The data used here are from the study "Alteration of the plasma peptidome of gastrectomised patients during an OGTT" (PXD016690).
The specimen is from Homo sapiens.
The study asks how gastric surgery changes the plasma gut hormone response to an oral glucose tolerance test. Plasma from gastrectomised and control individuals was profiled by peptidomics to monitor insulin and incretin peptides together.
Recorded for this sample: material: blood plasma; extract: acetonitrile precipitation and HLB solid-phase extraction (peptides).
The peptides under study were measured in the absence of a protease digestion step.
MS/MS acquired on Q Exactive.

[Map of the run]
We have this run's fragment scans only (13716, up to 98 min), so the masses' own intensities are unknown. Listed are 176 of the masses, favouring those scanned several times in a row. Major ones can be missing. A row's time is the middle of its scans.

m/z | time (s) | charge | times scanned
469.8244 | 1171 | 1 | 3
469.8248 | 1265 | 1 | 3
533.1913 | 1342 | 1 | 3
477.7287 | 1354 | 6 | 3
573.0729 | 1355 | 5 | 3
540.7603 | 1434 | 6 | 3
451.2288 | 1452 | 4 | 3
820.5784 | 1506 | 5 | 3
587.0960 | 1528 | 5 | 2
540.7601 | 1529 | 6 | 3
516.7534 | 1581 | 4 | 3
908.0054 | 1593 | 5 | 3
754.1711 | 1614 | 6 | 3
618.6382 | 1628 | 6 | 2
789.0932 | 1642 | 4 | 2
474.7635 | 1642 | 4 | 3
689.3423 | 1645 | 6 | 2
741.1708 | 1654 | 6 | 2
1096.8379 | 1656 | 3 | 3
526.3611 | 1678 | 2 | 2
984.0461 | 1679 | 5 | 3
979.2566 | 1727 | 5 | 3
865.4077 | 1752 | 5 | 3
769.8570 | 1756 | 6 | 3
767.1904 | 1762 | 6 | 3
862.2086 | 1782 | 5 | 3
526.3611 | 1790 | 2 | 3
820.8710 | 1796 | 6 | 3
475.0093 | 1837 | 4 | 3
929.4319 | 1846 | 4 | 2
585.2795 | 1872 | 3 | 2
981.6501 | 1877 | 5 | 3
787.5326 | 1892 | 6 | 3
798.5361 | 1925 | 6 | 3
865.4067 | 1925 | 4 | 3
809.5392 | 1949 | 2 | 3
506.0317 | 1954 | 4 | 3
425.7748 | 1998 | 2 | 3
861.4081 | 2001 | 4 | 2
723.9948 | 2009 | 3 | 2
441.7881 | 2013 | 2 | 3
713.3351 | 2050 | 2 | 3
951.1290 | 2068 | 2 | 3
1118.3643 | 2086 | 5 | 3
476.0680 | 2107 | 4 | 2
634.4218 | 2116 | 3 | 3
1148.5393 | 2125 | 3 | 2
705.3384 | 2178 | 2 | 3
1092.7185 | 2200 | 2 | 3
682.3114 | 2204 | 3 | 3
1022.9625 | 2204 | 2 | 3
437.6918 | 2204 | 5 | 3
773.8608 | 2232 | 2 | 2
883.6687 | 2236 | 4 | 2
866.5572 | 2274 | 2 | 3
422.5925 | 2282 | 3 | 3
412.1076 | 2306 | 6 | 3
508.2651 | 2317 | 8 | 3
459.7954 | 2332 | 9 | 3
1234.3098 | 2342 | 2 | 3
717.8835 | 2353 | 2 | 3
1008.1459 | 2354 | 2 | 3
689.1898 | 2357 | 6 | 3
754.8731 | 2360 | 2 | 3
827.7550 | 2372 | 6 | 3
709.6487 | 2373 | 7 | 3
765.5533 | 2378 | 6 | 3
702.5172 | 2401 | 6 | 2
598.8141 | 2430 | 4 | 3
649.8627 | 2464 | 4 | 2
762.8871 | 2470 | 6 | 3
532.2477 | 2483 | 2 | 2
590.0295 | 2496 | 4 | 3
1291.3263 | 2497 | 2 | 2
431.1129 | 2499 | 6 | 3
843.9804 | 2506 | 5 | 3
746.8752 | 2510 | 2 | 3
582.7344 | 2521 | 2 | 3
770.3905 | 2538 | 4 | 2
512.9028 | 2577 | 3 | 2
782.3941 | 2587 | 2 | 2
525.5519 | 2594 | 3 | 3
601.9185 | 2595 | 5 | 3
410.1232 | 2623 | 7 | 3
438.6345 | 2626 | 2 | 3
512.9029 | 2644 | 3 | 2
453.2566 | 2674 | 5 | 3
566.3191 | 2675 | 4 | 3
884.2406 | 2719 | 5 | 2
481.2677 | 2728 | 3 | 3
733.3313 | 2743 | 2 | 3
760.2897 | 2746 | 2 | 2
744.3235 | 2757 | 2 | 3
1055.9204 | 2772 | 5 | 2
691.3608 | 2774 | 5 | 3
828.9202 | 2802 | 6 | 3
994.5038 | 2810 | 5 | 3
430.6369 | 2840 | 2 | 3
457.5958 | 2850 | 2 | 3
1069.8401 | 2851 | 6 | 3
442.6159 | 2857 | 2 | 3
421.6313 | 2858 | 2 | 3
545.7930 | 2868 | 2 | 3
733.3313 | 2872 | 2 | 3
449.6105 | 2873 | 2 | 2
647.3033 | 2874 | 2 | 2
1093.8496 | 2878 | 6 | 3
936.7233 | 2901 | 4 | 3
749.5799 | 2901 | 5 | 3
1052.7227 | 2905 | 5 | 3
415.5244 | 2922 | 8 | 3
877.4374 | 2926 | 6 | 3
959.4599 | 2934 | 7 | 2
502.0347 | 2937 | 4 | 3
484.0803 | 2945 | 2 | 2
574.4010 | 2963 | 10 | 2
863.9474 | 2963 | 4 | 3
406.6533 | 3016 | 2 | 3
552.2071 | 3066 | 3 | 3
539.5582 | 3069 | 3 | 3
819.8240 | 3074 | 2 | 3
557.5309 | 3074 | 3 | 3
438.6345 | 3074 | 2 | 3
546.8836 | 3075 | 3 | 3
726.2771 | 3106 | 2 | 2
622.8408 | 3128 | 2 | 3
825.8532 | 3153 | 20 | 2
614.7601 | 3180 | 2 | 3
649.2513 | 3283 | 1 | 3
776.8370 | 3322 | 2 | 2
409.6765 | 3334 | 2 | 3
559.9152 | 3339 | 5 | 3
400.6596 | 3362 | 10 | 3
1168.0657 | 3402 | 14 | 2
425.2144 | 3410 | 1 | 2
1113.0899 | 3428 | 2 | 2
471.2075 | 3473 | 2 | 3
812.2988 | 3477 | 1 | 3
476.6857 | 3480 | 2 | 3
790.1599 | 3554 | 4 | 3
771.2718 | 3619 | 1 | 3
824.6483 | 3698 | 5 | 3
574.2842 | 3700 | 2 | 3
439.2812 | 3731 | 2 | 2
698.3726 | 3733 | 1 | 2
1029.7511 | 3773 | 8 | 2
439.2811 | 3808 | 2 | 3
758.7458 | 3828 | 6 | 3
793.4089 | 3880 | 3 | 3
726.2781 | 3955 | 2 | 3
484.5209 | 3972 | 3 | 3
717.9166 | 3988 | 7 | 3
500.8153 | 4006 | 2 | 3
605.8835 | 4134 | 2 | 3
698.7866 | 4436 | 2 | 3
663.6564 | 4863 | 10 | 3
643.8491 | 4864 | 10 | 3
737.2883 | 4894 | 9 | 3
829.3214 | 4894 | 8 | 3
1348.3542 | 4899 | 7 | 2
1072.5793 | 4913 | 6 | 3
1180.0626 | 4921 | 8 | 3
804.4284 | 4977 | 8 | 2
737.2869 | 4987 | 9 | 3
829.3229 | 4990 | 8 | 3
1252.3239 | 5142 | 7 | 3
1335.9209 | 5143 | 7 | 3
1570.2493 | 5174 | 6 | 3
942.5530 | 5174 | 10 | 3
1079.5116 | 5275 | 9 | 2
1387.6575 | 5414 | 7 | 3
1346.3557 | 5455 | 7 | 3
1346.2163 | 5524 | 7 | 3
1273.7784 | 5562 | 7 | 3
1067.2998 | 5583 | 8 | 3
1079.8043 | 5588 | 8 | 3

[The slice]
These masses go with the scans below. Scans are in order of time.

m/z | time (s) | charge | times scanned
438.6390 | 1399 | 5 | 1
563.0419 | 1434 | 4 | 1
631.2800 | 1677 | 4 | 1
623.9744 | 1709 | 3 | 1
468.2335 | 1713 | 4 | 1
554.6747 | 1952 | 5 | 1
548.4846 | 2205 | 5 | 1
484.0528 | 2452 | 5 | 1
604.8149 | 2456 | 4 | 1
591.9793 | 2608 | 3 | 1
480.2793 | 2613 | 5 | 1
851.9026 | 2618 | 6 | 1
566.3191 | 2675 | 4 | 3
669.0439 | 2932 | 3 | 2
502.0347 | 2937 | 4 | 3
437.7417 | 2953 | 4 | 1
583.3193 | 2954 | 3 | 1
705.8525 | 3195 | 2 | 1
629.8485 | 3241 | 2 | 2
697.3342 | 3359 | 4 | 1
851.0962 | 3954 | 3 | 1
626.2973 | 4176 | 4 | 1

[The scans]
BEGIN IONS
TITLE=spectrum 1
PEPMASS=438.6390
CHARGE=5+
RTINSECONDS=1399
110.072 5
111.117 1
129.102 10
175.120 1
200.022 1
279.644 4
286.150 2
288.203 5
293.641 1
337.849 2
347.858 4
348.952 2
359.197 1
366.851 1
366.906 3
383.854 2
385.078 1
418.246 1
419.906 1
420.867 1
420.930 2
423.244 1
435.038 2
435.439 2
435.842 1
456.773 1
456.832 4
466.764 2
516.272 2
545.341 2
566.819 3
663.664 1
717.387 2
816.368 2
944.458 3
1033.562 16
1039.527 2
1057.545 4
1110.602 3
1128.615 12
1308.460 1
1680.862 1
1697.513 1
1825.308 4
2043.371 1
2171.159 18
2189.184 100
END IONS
Proposed sequence: REYHTEKLVTSKGDKELR
Assignment confidence: almost certain, 99%
Interpreted peaks: 110.072 imm(H) | 175.120 y1 | 286.150 b2 | 288.203 y2 | 293.641 b4(2+) | 359.197 y6(2+) | 423.244 y7(2+) | 435.038 parent-18(5+) | 466.764 y8(2+) | 545.341 y4 | 566.819 y10(2+) | 717.387 y6 | 816.368 b6 | 944.458 b7 | 1033.562 y9 | 1039.527 b8-18 | 1057.545 b8

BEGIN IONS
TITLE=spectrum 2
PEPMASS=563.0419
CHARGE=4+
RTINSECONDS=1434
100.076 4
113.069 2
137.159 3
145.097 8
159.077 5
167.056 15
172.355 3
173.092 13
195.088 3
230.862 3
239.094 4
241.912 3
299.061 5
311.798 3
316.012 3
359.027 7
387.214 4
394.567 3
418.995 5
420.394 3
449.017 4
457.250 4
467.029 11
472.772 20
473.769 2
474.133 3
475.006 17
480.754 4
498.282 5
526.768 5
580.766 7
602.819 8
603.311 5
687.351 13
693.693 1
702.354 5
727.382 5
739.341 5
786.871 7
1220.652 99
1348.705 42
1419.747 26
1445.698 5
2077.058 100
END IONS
Proposed sequence: ATASRGASQAGAPQGRVPEARPN
Assignment confidence: highly likely, 90%
Interpreted peaks: 145.097 a2 | 159.077 AS internal | 173.092 b2 | 457.250 y4 | 702.354 b8 | 1220.652 y11 | 1348.705 y13 | 1419.747 y14 | 2077.058 y21

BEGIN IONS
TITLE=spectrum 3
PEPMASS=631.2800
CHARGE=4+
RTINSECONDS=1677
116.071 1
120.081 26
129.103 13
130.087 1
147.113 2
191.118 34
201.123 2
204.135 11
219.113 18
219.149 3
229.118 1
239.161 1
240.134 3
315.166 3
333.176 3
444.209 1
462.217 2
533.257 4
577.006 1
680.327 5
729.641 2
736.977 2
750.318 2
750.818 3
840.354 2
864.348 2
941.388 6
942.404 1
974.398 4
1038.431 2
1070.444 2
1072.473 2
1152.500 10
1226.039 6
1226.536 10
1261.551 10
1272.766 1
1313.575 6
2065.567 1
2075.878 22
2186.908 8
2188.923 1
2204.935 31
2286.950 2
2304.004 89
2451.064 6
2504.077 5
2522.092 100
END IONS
Proposed sequence: AFVEKC(cam)C(cam)KADDKETC(cam)FAEEGK
Assignment confidence: almost certain, 99%
Interpreted peaks: 120.081 imm(F) | 129.103 y1-18 | 130.087 y1-17 | 147.113 y1 | 191.118 a2 | 201.123 VE-28 internal | 204.135 y2 | 219.113 b2 | 229.118 VE internal | 315.166 y3-18 | 333.176 y3 | 444.209 y4-18 | 462.217 y4 | 533.257 y5 | 680.327 y6 | 750.318 y13(2+) | 840.354 y7 | 941.388 y8 | 974.398 y16(2+) | 1038.431 y17(2+) | 1070.444 y9 | 1152.500 y19(2+) | 1226.039 y20(2+) | 1226.536 y20(2+) isotope | 1261.551 parent(2+) | 1313.575 y11 | 2075.878 y17 | 2186.908 y18-18 | 2204.935 y18 | 2286.950 y19-17 | 2304.004 y19 | 2451.064 y20 | 2522.092 parent

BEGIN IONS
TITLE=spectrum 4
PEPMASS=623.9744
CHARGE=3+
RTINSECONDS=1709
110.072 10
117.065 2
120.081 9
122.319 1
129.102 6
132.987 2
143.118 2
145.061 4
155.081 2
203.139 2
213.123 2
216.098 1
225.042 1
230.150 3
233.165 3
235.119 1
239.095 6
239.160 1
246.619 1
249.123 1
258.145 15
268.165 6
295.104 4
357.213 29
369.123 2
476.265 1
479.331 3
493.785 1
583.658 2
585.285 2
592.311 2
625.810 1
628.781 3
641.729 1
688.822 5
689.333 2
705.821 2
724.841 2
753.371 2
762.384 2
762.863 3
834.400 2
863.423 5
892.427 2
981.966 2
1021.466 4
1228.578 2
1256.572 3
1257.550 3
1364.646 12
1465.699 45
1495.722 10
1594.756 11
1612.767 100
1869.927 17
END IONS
Proposed sequence: SGIFTNTKESSSHHPGIA
Assignment confidence: almost certain, 99%
Interpreted peaks: 110.072 imm(H) | 117.065 a2 | 120.081 imm(F) | 145.061 b2 | 155.081 PG internal | 203.139 y2 | 216.098 TN internal | 230.150 a3 | 235.119 HP internal | 249.123 FT internal | 258.145 b3 | 268.165 PGI internal | 357.213 y4 | 625.810 y12(2+) | 688.822 b13(2+) | 724.841 y14-17(2+) | 863.423 y16(2+) | 892.427 y9 | 1021.466 y10 | 1364.646 y13 | 1465.699 y14 | 1594.756 y15-18 | 1612.767 y15

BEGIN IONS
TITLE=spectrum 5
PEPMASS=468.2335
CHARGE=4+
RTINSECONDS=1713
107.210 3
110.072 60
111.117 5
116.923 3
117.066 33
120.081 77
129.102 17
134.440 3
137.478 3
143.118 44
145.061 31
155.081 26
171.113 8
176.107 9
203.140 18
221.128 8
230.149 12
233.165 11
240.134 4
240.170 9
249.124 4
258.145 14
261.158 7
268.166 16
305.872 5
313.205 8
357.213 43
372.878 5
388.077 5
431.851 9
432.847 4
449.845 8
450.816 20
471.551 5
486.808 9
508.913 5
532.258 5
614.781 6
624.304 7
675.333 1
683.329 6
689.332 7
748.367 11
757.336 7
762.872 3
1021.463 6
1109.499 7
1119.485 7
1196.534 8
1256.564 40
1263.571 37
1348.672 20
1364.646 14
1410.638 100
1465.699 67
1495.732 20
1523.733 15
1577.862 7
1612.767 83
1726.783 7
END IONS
Same neutral mass as scan 4, in a different charge state and at about the same time. The peaks in common include scan 4's b2, b3, y2, y4, y10, y13, y14 and y15.
Proposed sequence: SGIFTNTKESSSHHPGIA
Assignment confidence: highly likely, 90%
Interpreted peaks: 110.072 imm(H) | 117.066 a2 | 120.081 imm(F) | 143.118 GI-28 internal | 145.061 b2 | 155.081 PG internal | 171.113 GI internal | 203.140 y2 | 221.128 FT-28 internal | 230.149 a3 | 233.165 IF-28 internal | 240.134 b3-18 | 249.124 FT internal | 258.145 b3 | 261.158 IF internal | 268.166 PGI internal | 357.213 y4 | 1021.463 y10 | 1364.646 y13 | 1465.699 y14 | 1612.767 y15

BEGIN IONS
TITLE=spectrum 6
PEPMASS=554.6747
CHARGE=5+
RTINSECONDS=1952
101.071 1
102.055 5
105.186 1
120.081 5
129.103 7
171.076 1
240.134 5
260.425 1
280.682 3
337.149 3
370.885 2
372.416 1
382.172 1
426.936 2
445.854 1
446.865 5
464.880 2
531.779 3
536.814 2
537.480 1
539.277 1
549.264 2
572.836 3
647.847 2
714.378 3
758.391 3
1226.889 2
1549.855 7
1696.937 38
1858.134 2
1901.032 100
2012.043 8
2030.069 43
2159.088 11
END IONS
Proposed sequence: (pyro)-QGVNDNEEGFFSARGHRPLDKKRE
Assignment confidence: highly likely, 90%
Interpreted peaks: 101.071 imm(Q) | 102.055 imm(E) | 120.081 imm(F) | 240.134 a3 | 280.682 y4(2+) | 382.172 b4 | 758.391 y19(3+) | 1549.855 y13 | 1696.937 y14 | 1901.032 y16 | 2012.043 y17-18 | 2030.069 y17 | 2159.088 y18

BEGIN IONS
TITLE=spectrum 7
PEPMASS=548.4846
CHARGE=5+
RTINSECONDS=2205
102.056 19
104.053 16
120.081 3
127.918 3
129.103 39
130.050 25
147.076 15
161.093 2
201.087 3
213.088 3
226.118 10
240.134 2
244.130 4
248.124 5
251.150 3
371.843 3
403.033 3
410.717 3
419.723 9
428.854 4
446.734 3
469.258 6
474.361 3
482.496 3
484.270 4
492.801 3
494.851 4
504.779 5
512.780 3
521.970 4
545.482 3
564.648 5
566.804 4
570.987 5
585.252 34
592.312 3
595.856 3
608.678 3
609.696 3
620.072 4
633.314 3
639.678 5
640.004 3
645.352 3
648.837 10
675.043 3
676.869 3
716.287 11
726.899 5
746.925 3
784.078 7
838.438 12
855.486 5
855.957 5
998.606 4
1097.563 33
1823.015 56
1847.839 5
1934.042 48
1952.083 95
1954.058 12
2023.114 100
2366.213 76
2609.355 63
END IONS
Proposed sequence: (ac)-SDKPDMAEIEKFDKSKLKKTETQ
Assignment confidence: highly likely, 90%
Close rivals: SDK(ac)PDMAEIEKFDKSKLKKTETQ - less likely, 10%
Same sequence; the site is what is uncertain.
Interpreted peaks (best match): 102.056 a1 | 104.053 imm(M) | 120.081 imm(F) | 130.050 b1 | 147.076 y1 | 201.087 AE internal | 213.088 PD internal | 244.130 DK internal | 248.124 y2 | 585.252 b5 | 595.856 y10(2+) | 675.043 y17(3+) | 716.287 b6 | 726.899 y12(2+) | 855.486 y14(2+) | 1823.015 y15 | 1934.042 y16-18 | 1952.083 y16 | 2023.114 y17 | 2366.213 y20 | 2609.355 y22

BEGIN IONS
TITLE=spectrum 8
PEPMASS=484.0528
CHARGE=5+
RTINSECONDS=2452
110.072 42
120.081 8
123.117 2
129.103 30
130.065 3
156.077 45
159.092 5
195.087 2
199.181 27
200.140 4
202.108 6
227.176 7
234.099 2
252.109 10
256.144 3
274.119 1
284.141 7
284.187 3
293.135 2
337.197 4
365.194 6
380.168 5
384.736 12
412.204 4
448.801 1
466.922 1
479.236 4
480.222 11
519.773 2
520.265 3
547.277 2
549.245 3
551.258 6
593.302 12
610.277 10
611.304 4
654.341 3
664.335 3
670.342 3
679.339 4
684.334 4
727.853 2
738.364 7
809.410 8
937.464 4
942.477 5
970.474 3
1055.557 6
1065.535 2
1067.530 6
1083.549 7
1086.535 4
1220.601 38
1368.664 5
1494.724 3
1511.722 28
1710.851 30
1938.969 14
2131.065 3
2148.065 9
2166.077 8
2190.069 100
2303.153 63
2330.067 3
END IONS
Proposed sequence: ILGGHLDAKGSFPWQAKMVSHH
Assignment confidence: almost certain, 98%
Interpreted peaks: 110.072 imm(H) | 120.081 imm(F) | 156.077 y1 | 159.092 imm(W) | 195.087 GH internal | 199.181 a2 | 200.140 AK internal | 227.176 b2 | 252.109 GGH internal | 256.144 PW-28 internal | 284.141 PW internal | 293.135 y2 | 365.194 LGGH internal | 380.168 y3 | 479.236 y4 | 547.277 y14(3+) | 610.277 y5 | 684.334 y11(2+) | 727.853 y12(2+) | 809.410 y7 | 937.464 y8 | 1086.535 y20-18(2+) | 1220.601 y10 | 1511.722 y13 | 1710.851 y15 | 1938.969 y17 | 2190.069 y20 | 2303.153 y21

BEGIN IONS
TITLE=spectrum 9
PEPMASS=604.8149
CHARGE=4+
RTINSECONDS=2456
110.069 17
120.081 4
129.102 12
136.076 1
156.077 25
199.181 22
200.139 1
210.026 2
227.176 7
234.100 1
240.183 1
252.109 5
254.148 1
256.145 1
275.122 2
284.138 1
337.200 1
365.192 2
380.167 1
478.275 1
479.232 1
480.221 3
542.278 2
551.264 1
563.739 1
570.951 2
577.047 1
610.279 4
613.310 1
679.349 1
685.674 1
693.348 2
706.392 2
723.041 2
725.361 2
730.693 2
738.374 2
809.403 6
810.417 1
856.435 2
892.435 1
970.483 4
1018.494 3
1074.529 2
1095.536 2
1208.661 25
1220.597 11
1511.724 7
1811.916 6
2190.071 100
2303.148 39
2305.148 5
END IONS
The same neutral mass as scan 8, at another charge and at about the same time. Shared peaks include scan 8's y3, y4, y5, y7, y10, y13, y20 and y21.
Proposed sequence: ILGGHLDAKGSFPWQAKMVSHH
Assignment confidence: almost certain, 99%
Interpreted peaks: 110.069 imm(H) | 120.081 imm(F) | 156.077 y1 | 199.181 a2 | 200.139 AK internal | 227.176 b2 | 252.109 GGH internal | 256.145 PW-28 internal | 284.138 PW internal | 365.192 LGGH internal | 380.167 y3 | 478.275 b5 | 479.232 y4 | 570.951 y15(3+) | 610.279 y5 | 706.392 b7 | 730.693 y20(3+) | 738.374 y6 | 809.403 y7 | 1095.536 y20(2+) | 1220.597 y10 | 1511.724 y13 | 2190.071 y20 | 2303.148 y21

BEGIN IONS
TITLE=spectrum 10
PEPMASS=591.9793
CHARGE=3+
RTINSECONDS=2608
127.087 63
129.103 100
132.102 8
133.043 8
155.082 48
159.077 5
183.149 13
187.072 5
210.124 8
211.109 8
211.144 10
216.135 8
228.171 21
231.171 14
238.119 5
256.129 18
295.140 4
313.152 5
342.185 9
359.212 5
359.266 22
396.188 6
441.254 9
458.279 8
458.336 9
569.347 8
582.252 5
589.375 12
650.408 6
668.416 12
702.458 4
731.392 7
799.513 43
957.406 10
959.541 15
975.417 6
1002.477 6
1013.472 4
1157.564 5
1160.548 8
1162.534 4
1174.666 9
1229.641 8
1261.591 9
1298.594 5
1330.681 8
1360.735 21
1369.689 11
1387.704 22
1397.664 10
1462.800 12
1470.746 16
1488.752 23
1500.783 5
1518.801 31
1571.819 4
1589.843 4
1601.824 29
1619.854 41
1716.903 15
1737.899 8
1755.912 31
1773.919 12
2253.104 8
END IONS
Proposed sequence: GPTGTGESKC(cam)PLMVKVL
Assignment confidence: almost certain, 99%
Interpreted peaks: 127.087 a2 | 132.102 y1 | 133.043 imm(C(cam)) | 155.082 b2 | 159.077 TG internal | 183.149 PL-28 internal | 187.072 GE internal | 211.144 PL internal | 216.135 SK internal | 228.171 VK internal | 231.171 y2 | 238.119 b3-18 | 256.129 b3 | 295.140 b4-18 | 313.152 b4 | 342.185 PLM internal | 359.212 MVK internal | 359.266 y3 | 396.188 b5-18 | 441.254 PLMV internal | 458.279 MVKV internal | 458.336 y4 | 569.347 PLMVK internal | 582.252 b7-18 | 589.375 y5 | 668.416 PLMVKV internal | 702.458 y6 | 731.392 y13(2+) | 799.513 y7 | 957.406 b10-18 | 959.541 y8 | 975.417 b10 | 1174.666 y10 | 1298.594 b13-18 | 1360.735 y12 | 1397.664 b14-18 | 1500.783 y14-18 | 1518.801 y14 | 1619.854 y15 | 1716.903 y16 | 1773.919 parent

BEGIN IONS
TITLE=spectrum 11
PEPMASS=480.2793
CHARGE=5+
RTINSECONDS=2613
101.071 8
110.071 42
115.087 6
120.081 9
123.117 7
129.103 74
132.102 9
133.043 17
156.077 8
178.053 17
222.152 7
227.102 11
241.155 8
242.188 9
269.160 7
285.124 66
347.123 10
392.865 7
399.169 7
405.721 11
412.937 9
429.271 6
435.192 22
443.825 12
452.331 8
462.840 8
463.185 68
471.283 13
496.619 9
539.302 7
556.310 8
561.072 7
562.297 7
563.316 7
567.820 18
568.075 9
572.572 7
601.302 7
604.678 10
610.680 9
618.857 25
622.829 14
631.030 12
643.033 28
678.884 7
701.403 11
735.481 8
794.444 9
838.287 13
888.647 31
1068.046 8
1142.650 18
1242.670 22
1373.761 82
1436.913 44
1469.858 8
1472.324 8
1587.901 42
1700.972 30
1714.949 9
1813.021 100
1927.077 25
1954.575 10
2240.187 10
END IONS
Proposed sequence: IKQTPELTLHEIVC(cam)PKKLHI
Assignment confidence: almost certain, 99%
Interpreted peaks: 101.071 imm(Q) | 110.071 imm(H) | 132.102 y1 | 133.043 imm(C(cam)) | 227.102 PE internal | 242.188 b2 | 269.160 y2 | 471.283 b4 | 610.680 y15(3+) | 618.857 y10(2+) | 643.033 y16(3+) | 678.884 y11-17(2+) | 735.481 y6 | 794.444 y13(2+) | 1142.650 y19(2+) | 1373.761 y11 | 1469.858 y12-17 | 1587.901 y13 | 1700.972 y14 | 1813.021 y15-17 | 1927.077 y16

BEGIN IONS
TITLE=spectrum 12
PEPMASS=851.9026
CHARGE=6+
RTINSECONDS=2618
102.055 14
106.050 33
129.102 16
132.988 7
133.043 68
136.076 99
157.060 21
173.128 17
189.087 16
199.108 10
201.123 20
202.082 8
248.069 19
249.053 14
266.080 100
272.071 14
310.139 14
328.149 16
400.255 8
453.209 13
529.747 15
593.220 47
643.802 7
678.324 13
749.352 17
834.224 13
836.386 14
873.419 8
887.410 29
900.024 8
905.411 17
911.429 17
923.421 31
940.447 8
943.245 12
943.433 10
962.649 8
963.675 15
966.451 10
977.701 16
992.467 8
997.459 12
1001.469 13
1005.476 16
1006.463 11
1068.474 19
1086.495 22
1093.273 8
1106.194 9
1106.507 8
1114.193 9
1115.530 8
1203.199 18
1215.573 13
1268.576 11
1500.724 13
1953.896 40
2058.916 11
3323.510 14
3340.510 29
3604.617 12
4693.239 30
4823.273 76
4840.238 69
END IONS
Proposed sequence: no confident match

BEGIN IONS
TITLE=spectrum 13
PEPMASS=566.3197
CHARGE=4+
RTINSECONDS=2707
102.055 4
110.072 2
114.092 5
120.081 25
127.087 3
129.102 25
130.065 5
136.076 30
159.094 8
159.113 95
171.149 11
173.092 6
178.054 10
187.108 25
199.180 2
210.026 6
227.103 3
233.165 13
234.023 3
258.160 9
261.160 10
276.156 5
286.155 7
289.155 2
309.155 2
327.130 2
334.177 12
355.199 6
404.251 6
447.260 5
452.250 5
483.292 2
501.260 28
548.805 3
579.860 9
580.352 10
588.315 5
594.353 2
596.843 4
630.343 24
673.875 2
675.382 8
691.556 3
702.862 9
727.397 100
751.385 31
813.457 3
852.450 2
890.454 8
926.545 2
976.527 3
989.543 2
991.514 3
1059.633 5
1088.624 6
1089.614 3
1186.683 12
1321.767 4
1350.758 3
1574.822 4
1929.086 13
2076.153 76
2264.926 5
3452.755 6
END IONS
Proposed sequence: SVFLIKGDKVWVYPPEKKE
Assignment confidence: almost certain, 99%
Interpreted peaks: 102.055 imm(E) | 120.081 imm(F) | 136.076 imm(Y) | 159.094 imm(W) | 159.113 a2 | 187.108 b2 | 227.103 PE internal | 233.165 FL-28 internal | 258.160 VW-28 internal | 261.160 FL internal | 276.156 y2 | 286.155 VW internal | 334.177 b3 | 355.199 y6-18(2+) | 404.251 y3 | 447.260 b4 | 452.250 PPEK internal | 483.292 PEKK internal | 588.315 y9(2+) | 630.343 y5 | 727.397 y6 | 890.454 y7 | 1574.822 y13 | 1929.086 y16 | 2076.153 y17

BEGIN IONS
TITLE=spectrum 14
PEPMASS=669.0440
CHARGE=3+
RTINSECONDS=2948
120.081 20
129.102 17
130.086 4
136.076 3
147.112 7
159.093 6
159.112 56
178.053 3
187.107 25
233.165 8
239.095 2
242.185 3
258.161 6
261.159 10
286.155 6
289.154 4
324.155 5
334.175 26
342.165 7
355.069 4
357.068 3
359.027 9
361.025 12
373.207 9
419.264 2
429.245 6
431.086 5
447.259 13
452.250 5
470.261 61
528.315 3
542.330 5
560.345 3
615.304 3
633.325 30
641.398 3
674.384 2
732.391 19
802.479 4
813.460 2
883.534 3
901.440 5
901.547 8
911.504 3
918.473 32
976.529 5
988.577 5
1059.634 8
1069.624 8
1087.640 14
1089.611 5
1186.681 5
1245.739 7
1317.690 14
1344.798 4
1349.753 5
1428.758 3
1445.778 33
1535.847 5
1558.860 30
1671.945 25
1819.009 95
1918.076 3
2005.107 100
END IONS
Compared with scan 13, the neutral mass is about 257.14 Da lighter. Shared peaks include scan 13's b2, b3 and b4. Moved by the same mass: scan 13's y3 to 147.112 (y1 here), y5 to 373.207 (y3 here), y6 to 470.261 (y4 here), y7 to 633.325 (y5 here), y13 to 1317.690 (y11 here).
Proposed sequence: SVFLIKGDKVWVYPPEK
Assignment confidence: almost certain, 99%
Interpreted peaks: 120.081 imm(F) | 129.102 y1-18 | 130.086 y1-17 | 136.076 imm(Y) | 147.112 y1 | 159.093 imm(W) | 159.112 a2 | 187.107 b2 | 233.165 FL-28 internal | 242.185 IK internal | 258.161 VW-28 internal | 261.159 FL internal | 286.155 VW internal | 324.155 PPE internal | 334.175 b3 | 373.207 y3 | 419.264 a4 | 429.245 b4-18 | 447.259 b4 | 452.250 y4-18 | 470.261 y4 | 542.330 b5-18 | 560.345 b5 | 633.325 y5 | 732.391 y6 | 901.440 y7-17 | 918.473 y7 | 988.577 b9 | 1087.640 b10 | 1317.690 y11 | 1428.758 y12-17 | 1445.778 y12 | 1535.847 b13 | 1558.860 y13 | 1671.945 y14 | 1819.009 y15 | 1918.076 y16 | 2005.107 parent

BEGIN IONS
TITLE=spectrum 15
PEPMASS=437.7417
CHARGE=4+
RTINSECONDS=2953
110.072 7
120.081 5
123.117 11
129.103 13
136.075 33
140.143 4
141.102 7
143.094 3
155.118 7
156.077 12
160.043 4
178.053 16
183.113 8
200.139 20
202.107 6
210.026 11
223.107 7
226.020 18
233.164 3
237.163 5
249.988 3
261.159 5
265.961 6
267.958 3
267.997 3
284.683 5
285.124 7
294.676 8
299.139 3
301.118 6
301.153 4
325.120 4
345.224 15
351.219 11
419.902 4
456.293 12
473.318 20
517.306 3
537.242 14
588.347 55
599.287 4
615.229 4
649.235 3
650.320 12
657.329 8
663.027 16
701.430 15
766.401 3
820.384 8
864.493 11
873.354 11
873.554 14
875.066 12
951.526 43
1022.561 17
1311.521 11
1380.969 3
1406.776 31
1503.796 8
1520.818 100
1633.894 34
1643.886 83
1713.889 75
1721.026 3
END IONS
Proposed sequence: NLNDRLASYLDKVRA
Assignment confidence: almost certain, 99%
Interpreted peaks: 136.075 imm(Y) | 200.139 a2 | 237.163 y4(2+) | 294.676 y5(2+) | 345.224 y3 | 351.219 y6(2+) | 456.293 y4-17 | 473.318 y4 | 588.347 y5 | 701.430 y6 | 864.493 y7 | 951.526 y8 | 1022.561 y9 | 1406.776 y12 | 1503.796 y13-17 | 1520.818 y13 | 1633.894 y14

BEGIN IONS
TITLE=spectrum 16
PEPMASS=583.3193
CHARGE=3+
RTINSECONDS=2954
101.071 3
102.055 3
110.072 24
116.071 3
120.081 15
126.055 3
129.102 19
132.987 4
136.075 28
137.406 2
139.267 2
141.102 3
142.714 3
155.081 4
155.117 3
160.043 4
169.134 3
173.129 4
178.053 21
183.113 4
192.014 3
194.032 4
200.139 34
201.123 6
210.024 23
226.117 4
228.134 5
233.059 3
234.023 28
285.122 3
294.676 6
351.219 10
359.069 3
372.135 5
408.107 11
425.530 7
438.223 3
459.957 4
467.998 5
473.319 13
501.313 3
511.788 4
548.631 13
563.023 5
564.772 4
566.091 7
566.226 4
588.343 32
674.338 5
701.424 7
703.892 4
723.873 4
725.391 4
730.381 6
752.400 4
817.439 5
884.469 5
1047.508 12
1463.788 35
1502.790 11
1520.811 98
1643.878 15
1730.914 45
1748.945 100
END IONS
The same neutral mass as scan 15, at another charge and at about the same time. Recurring here: that scan's y4, y5, y5(2+), y6, y6(2+) and y13.
Proposed sequence: NLNDRLASYLDKVRA
Assignment confidence: almost certain, 99%
Interpreted peaks: 136.075 imm(Y) | 200.139 a2 | 228.134 b2 | 294.676 y5(2+) | 351.219 y6(2+) | 473.319 y4 | 511.788 y9(2+) | 588.343 y5 | 701.424 y6 | 703.892 y12(2+) | 752.400 y13-17(2+) | 817.439 y14(2+) | 884.469 b8 | 1047.508 b9 | 1502.790 b13 | 1520.811 y13

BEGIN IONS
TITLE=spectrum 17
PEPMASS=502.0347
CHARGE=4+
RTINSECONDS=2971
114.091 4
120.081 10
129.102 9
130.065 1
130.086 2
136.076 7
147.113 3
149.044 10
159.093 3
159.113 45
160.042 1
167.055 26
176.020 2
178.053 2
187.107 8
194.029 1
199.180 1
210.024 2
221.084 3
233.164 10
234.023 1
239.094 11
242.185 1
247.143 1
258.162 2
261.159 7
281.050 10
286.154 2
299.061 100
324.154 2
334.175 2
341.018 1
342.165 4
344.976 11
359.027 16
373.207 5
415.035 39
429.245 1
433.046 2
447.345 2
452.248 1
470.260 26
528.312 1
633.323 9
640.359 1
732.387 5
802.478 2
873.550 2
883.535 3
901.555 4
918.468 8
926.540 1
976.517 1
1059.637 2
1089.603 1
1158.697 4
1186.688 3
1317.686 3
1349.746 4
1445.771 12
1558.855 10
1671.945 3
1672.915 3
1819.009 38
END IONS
Same neutral mass as scan 14, at another charge and at about the same time. Recurring here: that scan's y5, y6, y7, y11, y12, y13, y14 and y15.
Proposed sequence: SVFLIKGDKVWVYPPEK
Assignment confidence: almost certain, 99%
Interpreted peaks: 120.081 imm(F) | 129.102 y1-18 | 130.086 y1-17 | 136.076 imm(Y) | 147.113 y1 | 159.093 imm(W) | 159.113 a2 | 187.107 b2 | 324.154 PPE internal | 334.175 b3 | 373.207 y3 | 429.245 b4-18 | 452.248 y4-18 | 470.260 y4 | 633.323 y5 | 732.387 y6 | 918.468 y7 | 1317.686 y11 | 1445.771 y12 | 1558.855 y13 | 1671.945 y14 | 1819.009 y15

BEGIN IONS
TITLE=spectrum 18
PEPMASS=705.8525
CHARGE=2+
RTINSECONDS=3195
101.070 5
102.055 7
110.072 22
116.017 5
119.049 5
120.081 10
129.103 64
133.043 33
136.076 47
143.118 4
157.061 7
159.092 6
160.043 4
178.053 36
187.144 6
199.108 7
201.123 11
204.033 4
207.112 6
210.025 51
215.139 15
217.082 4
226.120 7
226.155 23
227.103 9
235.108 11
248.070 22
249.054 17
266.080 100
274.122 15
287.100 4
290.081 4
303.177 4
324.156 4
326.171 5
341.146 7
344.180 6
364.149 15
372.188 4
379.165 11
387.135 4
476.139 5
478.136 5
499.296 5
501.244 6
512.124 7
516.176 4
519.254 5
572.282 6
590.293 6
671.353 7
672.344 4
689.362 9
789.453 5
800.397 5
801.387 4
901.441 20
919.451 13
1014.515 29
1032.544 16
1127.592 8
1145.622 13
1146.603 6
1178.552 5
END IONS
Proposed sequence: ENKFAVETLIC(cam)S
Assignment confidence: almost certain, 99%
Interpreted peaks: 102.055 a1 | 120.081 imm(F) | 133.043 imm(C(cam)) | 248.070 y2-18 | 266.080 y2 | 326.171 ETL-18 internal | 344.180 ETL internal | 372.188 b3 | 379.165 y3 | 501.244 b4-18 | 519.254 b4 | 572.282 b5-18 | 590.293 b5 | 671.353 b6-18 | 689.362 b6 | 800.397 b7-18 | 901.441 b8-18 | 919.451 b8 | 1032.544 b9 | 1145.622 b10

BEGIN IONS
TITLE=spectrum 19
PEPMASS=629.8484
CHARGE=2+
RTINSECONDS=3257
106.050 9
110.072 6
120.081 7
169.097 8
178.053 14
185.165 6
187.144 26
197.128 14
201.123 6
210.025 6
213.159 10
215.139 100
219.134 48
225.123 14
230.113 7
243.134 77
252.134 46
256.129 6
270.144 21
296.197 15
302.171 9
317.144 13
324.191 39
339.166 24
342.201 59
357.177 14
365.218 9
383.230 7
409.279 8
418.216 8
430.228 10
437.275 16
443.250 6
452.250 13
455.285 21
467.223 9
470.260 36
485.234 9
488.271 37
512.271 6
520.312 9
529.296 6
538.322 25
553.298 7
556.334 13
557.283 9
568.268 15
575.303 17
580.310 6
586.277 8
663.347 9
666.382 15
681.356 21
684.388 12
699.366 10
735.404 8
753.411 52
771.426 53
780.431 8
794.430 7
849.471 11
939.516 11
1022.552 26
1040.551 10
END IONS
Proposed sequence: EIVLTQSPATLS
Assignment confidence: almost certain, 99%
Interpreted peaks: 106.050 y1 | 169.097 PA internal | 185.165 IV-28 internal | 201.123 y2-18 | 213.159 IV internal | 215.139 a2 | 219.134 y2 | 225.123 b2-18 | 230.113 TQ internal | 243.134 b2 | 252.134 PAT-18 internal | 256.129 SPA internal | 270.144 PAT internal | 302.171 y3-18 | 317.144 TQS internal | 324.191 b3-18 | 342.201 b3 | 357.177 SPAT internal | 383.230 PATL internal | 430.228 LTQS internal | 437.275 b4-18 | 455.285 b4 | 470.260 y5-18 | 488.271 y5 | 538.322 b5-18 | 556.334 b5 | 575.303 y6 | 666.382 b6-18 | 684.388 b6 | 753.411 b7-18 | 771.426 b7 | 939.516 b9 | 1022.552 b10-18

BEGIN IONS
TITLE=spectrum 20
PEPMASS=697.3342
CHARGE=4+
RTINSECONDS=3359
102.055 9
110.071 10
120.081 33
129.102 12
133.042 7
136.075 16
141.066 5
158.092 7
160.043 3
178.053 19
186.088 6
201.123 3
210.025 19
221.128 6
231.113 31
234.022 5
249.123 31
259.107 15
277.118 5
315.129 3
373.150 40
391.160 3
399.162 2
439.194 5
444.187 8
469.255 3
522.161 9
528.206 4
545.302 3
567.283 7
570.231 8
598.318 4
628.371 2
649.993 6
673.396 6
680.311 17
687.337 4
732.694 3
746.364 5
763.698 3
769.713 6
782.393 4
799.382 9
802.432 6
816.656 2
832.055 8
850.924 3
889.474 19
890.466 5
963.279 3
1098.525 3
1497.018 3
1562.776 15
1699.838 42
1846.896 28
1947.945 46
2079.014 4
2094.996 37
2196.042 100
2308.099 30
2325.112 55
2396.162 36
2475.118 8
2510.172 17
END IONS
Proposed sequence: EFNAETFTFHADIC(cam)TLSEKERQI
Assignment confidence: almost certain, 99%
Interpreted peaks: 102.055 a1 | 110.071 imm(H) | 120.081 imm(F) | 133.042 imm(C(cam)) | 158.092 NA-28 internal | 186.088 NA internal | 201.123 LS internal | 249.123 a2 | 259.107 b2-18 | 277.118 b2 | 315.129 NAE internal | 373.150 b3-18 | 391.160 b3 | 444.187 b4-18 | 545.302 y4 | 567.283 y14(3+) | 649.993 y16(3+) | 673.396 y5 | 732.694 y18(3+) | 746.364 y12(2+) | 799.382 y20(3+) | 802.432 y6 | 889.474 y7 | 1098.525 y18(2+) | 1562.776 y13 | 1699.838 y14 | 1846.896 y15 | 1947.945 y16 | 2094.996 y17 | 2196.042 y18 | 2308.099 y19-17 | 2325.112 y19 | 2396.162 y20 | 2510.172 y21

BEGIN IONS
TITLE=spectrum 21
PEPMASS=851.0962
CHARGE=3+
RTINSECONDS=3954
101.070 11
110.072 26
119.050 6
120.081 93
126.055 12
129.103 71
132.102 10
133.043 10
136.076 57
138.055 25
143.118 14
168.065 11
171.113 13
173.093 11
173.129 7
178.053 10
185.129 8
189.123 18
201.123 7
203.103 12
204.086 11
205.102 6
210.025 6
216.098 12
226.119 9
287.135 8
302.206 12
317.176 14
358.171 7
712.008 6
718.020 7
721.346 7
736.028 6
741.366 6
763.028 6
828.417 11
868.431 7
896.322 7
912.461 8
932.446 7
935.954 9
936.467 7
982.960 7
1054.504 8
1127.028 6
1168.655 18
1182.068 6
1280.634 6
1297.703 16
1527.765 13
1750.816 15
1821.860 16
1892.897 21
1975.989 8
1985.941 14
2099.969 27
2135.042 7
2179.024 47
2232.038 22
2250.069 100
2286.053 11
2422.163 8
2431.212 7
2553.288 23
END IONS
Proposed sequence: DDKETC(cam)FAEEGKKLVAASQAALGL
Assignment confidence: highly likely, 90%
Interpreted peaks: 101.070 imm(Q) | 120.081 imm(F) | 132.102 y1 | 133.043 imm(C(cam)) | 171.113 y2-18 | 189.123 y2 | 287.135 ASQ internal | 302.206 y3 | 358.171 AASQ internal | 1054.504 b19(2+) | 1182.068 b22(2+) | 1750.816 b15 | 1821.860 b16 | 1892.897 b17 | 2179.024 b20 | 2232.038 b21-18 | 2250.069 b21

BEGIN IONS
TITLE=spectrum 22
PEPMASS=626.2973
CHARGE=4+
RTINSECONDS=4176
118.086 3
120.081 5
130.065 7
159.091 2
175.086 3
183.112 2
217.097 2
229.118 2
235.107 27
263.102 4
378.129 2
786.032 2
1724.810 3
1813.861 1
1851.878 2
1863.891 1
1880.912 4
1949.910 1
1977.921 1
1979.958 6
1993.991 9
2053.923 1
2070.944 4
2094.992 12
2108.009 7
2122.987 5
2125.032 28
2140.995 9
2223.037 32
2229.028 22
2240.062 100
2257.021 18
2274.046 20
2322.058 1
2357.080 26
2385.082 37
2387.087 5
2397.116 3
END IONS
Proposed sequence: DFDMLRC(cam)MLGRVYRPC(cam)WQV
Assignment confidence: almost certain, 99%
Interpreted peaks: 118.086 y1 | 120.081 imm(F) | 159.091 imm(W) | 229.118 y2-17 | 235.107 a2 | 263.102 b2 | 378.129 b3 | 1724.810 y13 | 1813.861 b14 | 1863.891 y14-17 | 1880.912 y14 | 1993.991 y15 | 2053.923 b16-17 | 2070.944 b16 | 2108.009 y16-17 | 2125.032 y16 | 2223.037 y17-17 | 2229.028 a17 | 2240.062 y17 | 2257.021 b17 | 2357.080 a18 | 2385.082 b18

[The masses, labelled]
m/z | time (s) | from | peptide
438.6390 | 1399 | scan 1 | REYHTEKLVTSKGDKELR
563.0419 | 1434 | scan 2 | ATASRGASQAGAPQGRVPEARPN
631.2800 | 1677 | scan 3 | AFVEKC(cam)C(cam)KADDKETC(cam)FAEEGK
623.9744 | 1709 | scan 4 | SGIFTNTKESSSHHPGIA
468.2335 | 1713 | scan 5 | SGIFTNTKESSSHHPGIA
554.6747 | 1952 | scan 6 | (pyro)-QGVNDNEEGFFSARGHRPLDKKRE
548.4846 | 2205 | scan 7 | (ac)-SDKPDMAEIEKFDKSKLKKTETQ (site uncertain)
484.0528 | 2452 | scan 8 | ILGGHLDAKGSFPWQAKMVSHH
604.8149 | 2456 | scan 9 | ILGGHLDAKGSFPWQAKMVSHH
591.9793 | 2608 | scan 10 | GPTGTGESKC(cam)PLMVKVL
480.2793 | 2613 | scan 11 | IKQTPELTLHEIVC(cam)PKKLHI
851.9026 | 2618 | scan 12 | not assigned
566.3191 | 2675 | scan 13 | SVFLIKGDKVWVYPPEKKE
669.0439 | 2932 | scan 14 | SVFLIKGDKVWVYPPEK
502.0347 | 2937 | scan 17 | SVFLIKGDKVWVYPPEK
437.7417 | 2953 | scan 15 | NLNDRLASYLDKVRA
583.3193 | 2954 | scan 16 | NLNDRLASYLDKVRA
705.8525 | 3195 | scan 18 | ENKFAVETLIC(cam)S
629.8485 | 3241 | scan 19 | EIVLTQSPATLS
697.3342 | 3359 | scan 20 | EFNAETFTFHADIC(cam)TLSEKERQI
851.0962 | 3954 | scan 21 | DDKETC(cam)FAEEGKKLVAASQAALGL
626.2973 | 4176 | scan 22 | DFDMLRC(cam)MLGRVYRPC(cam)WQV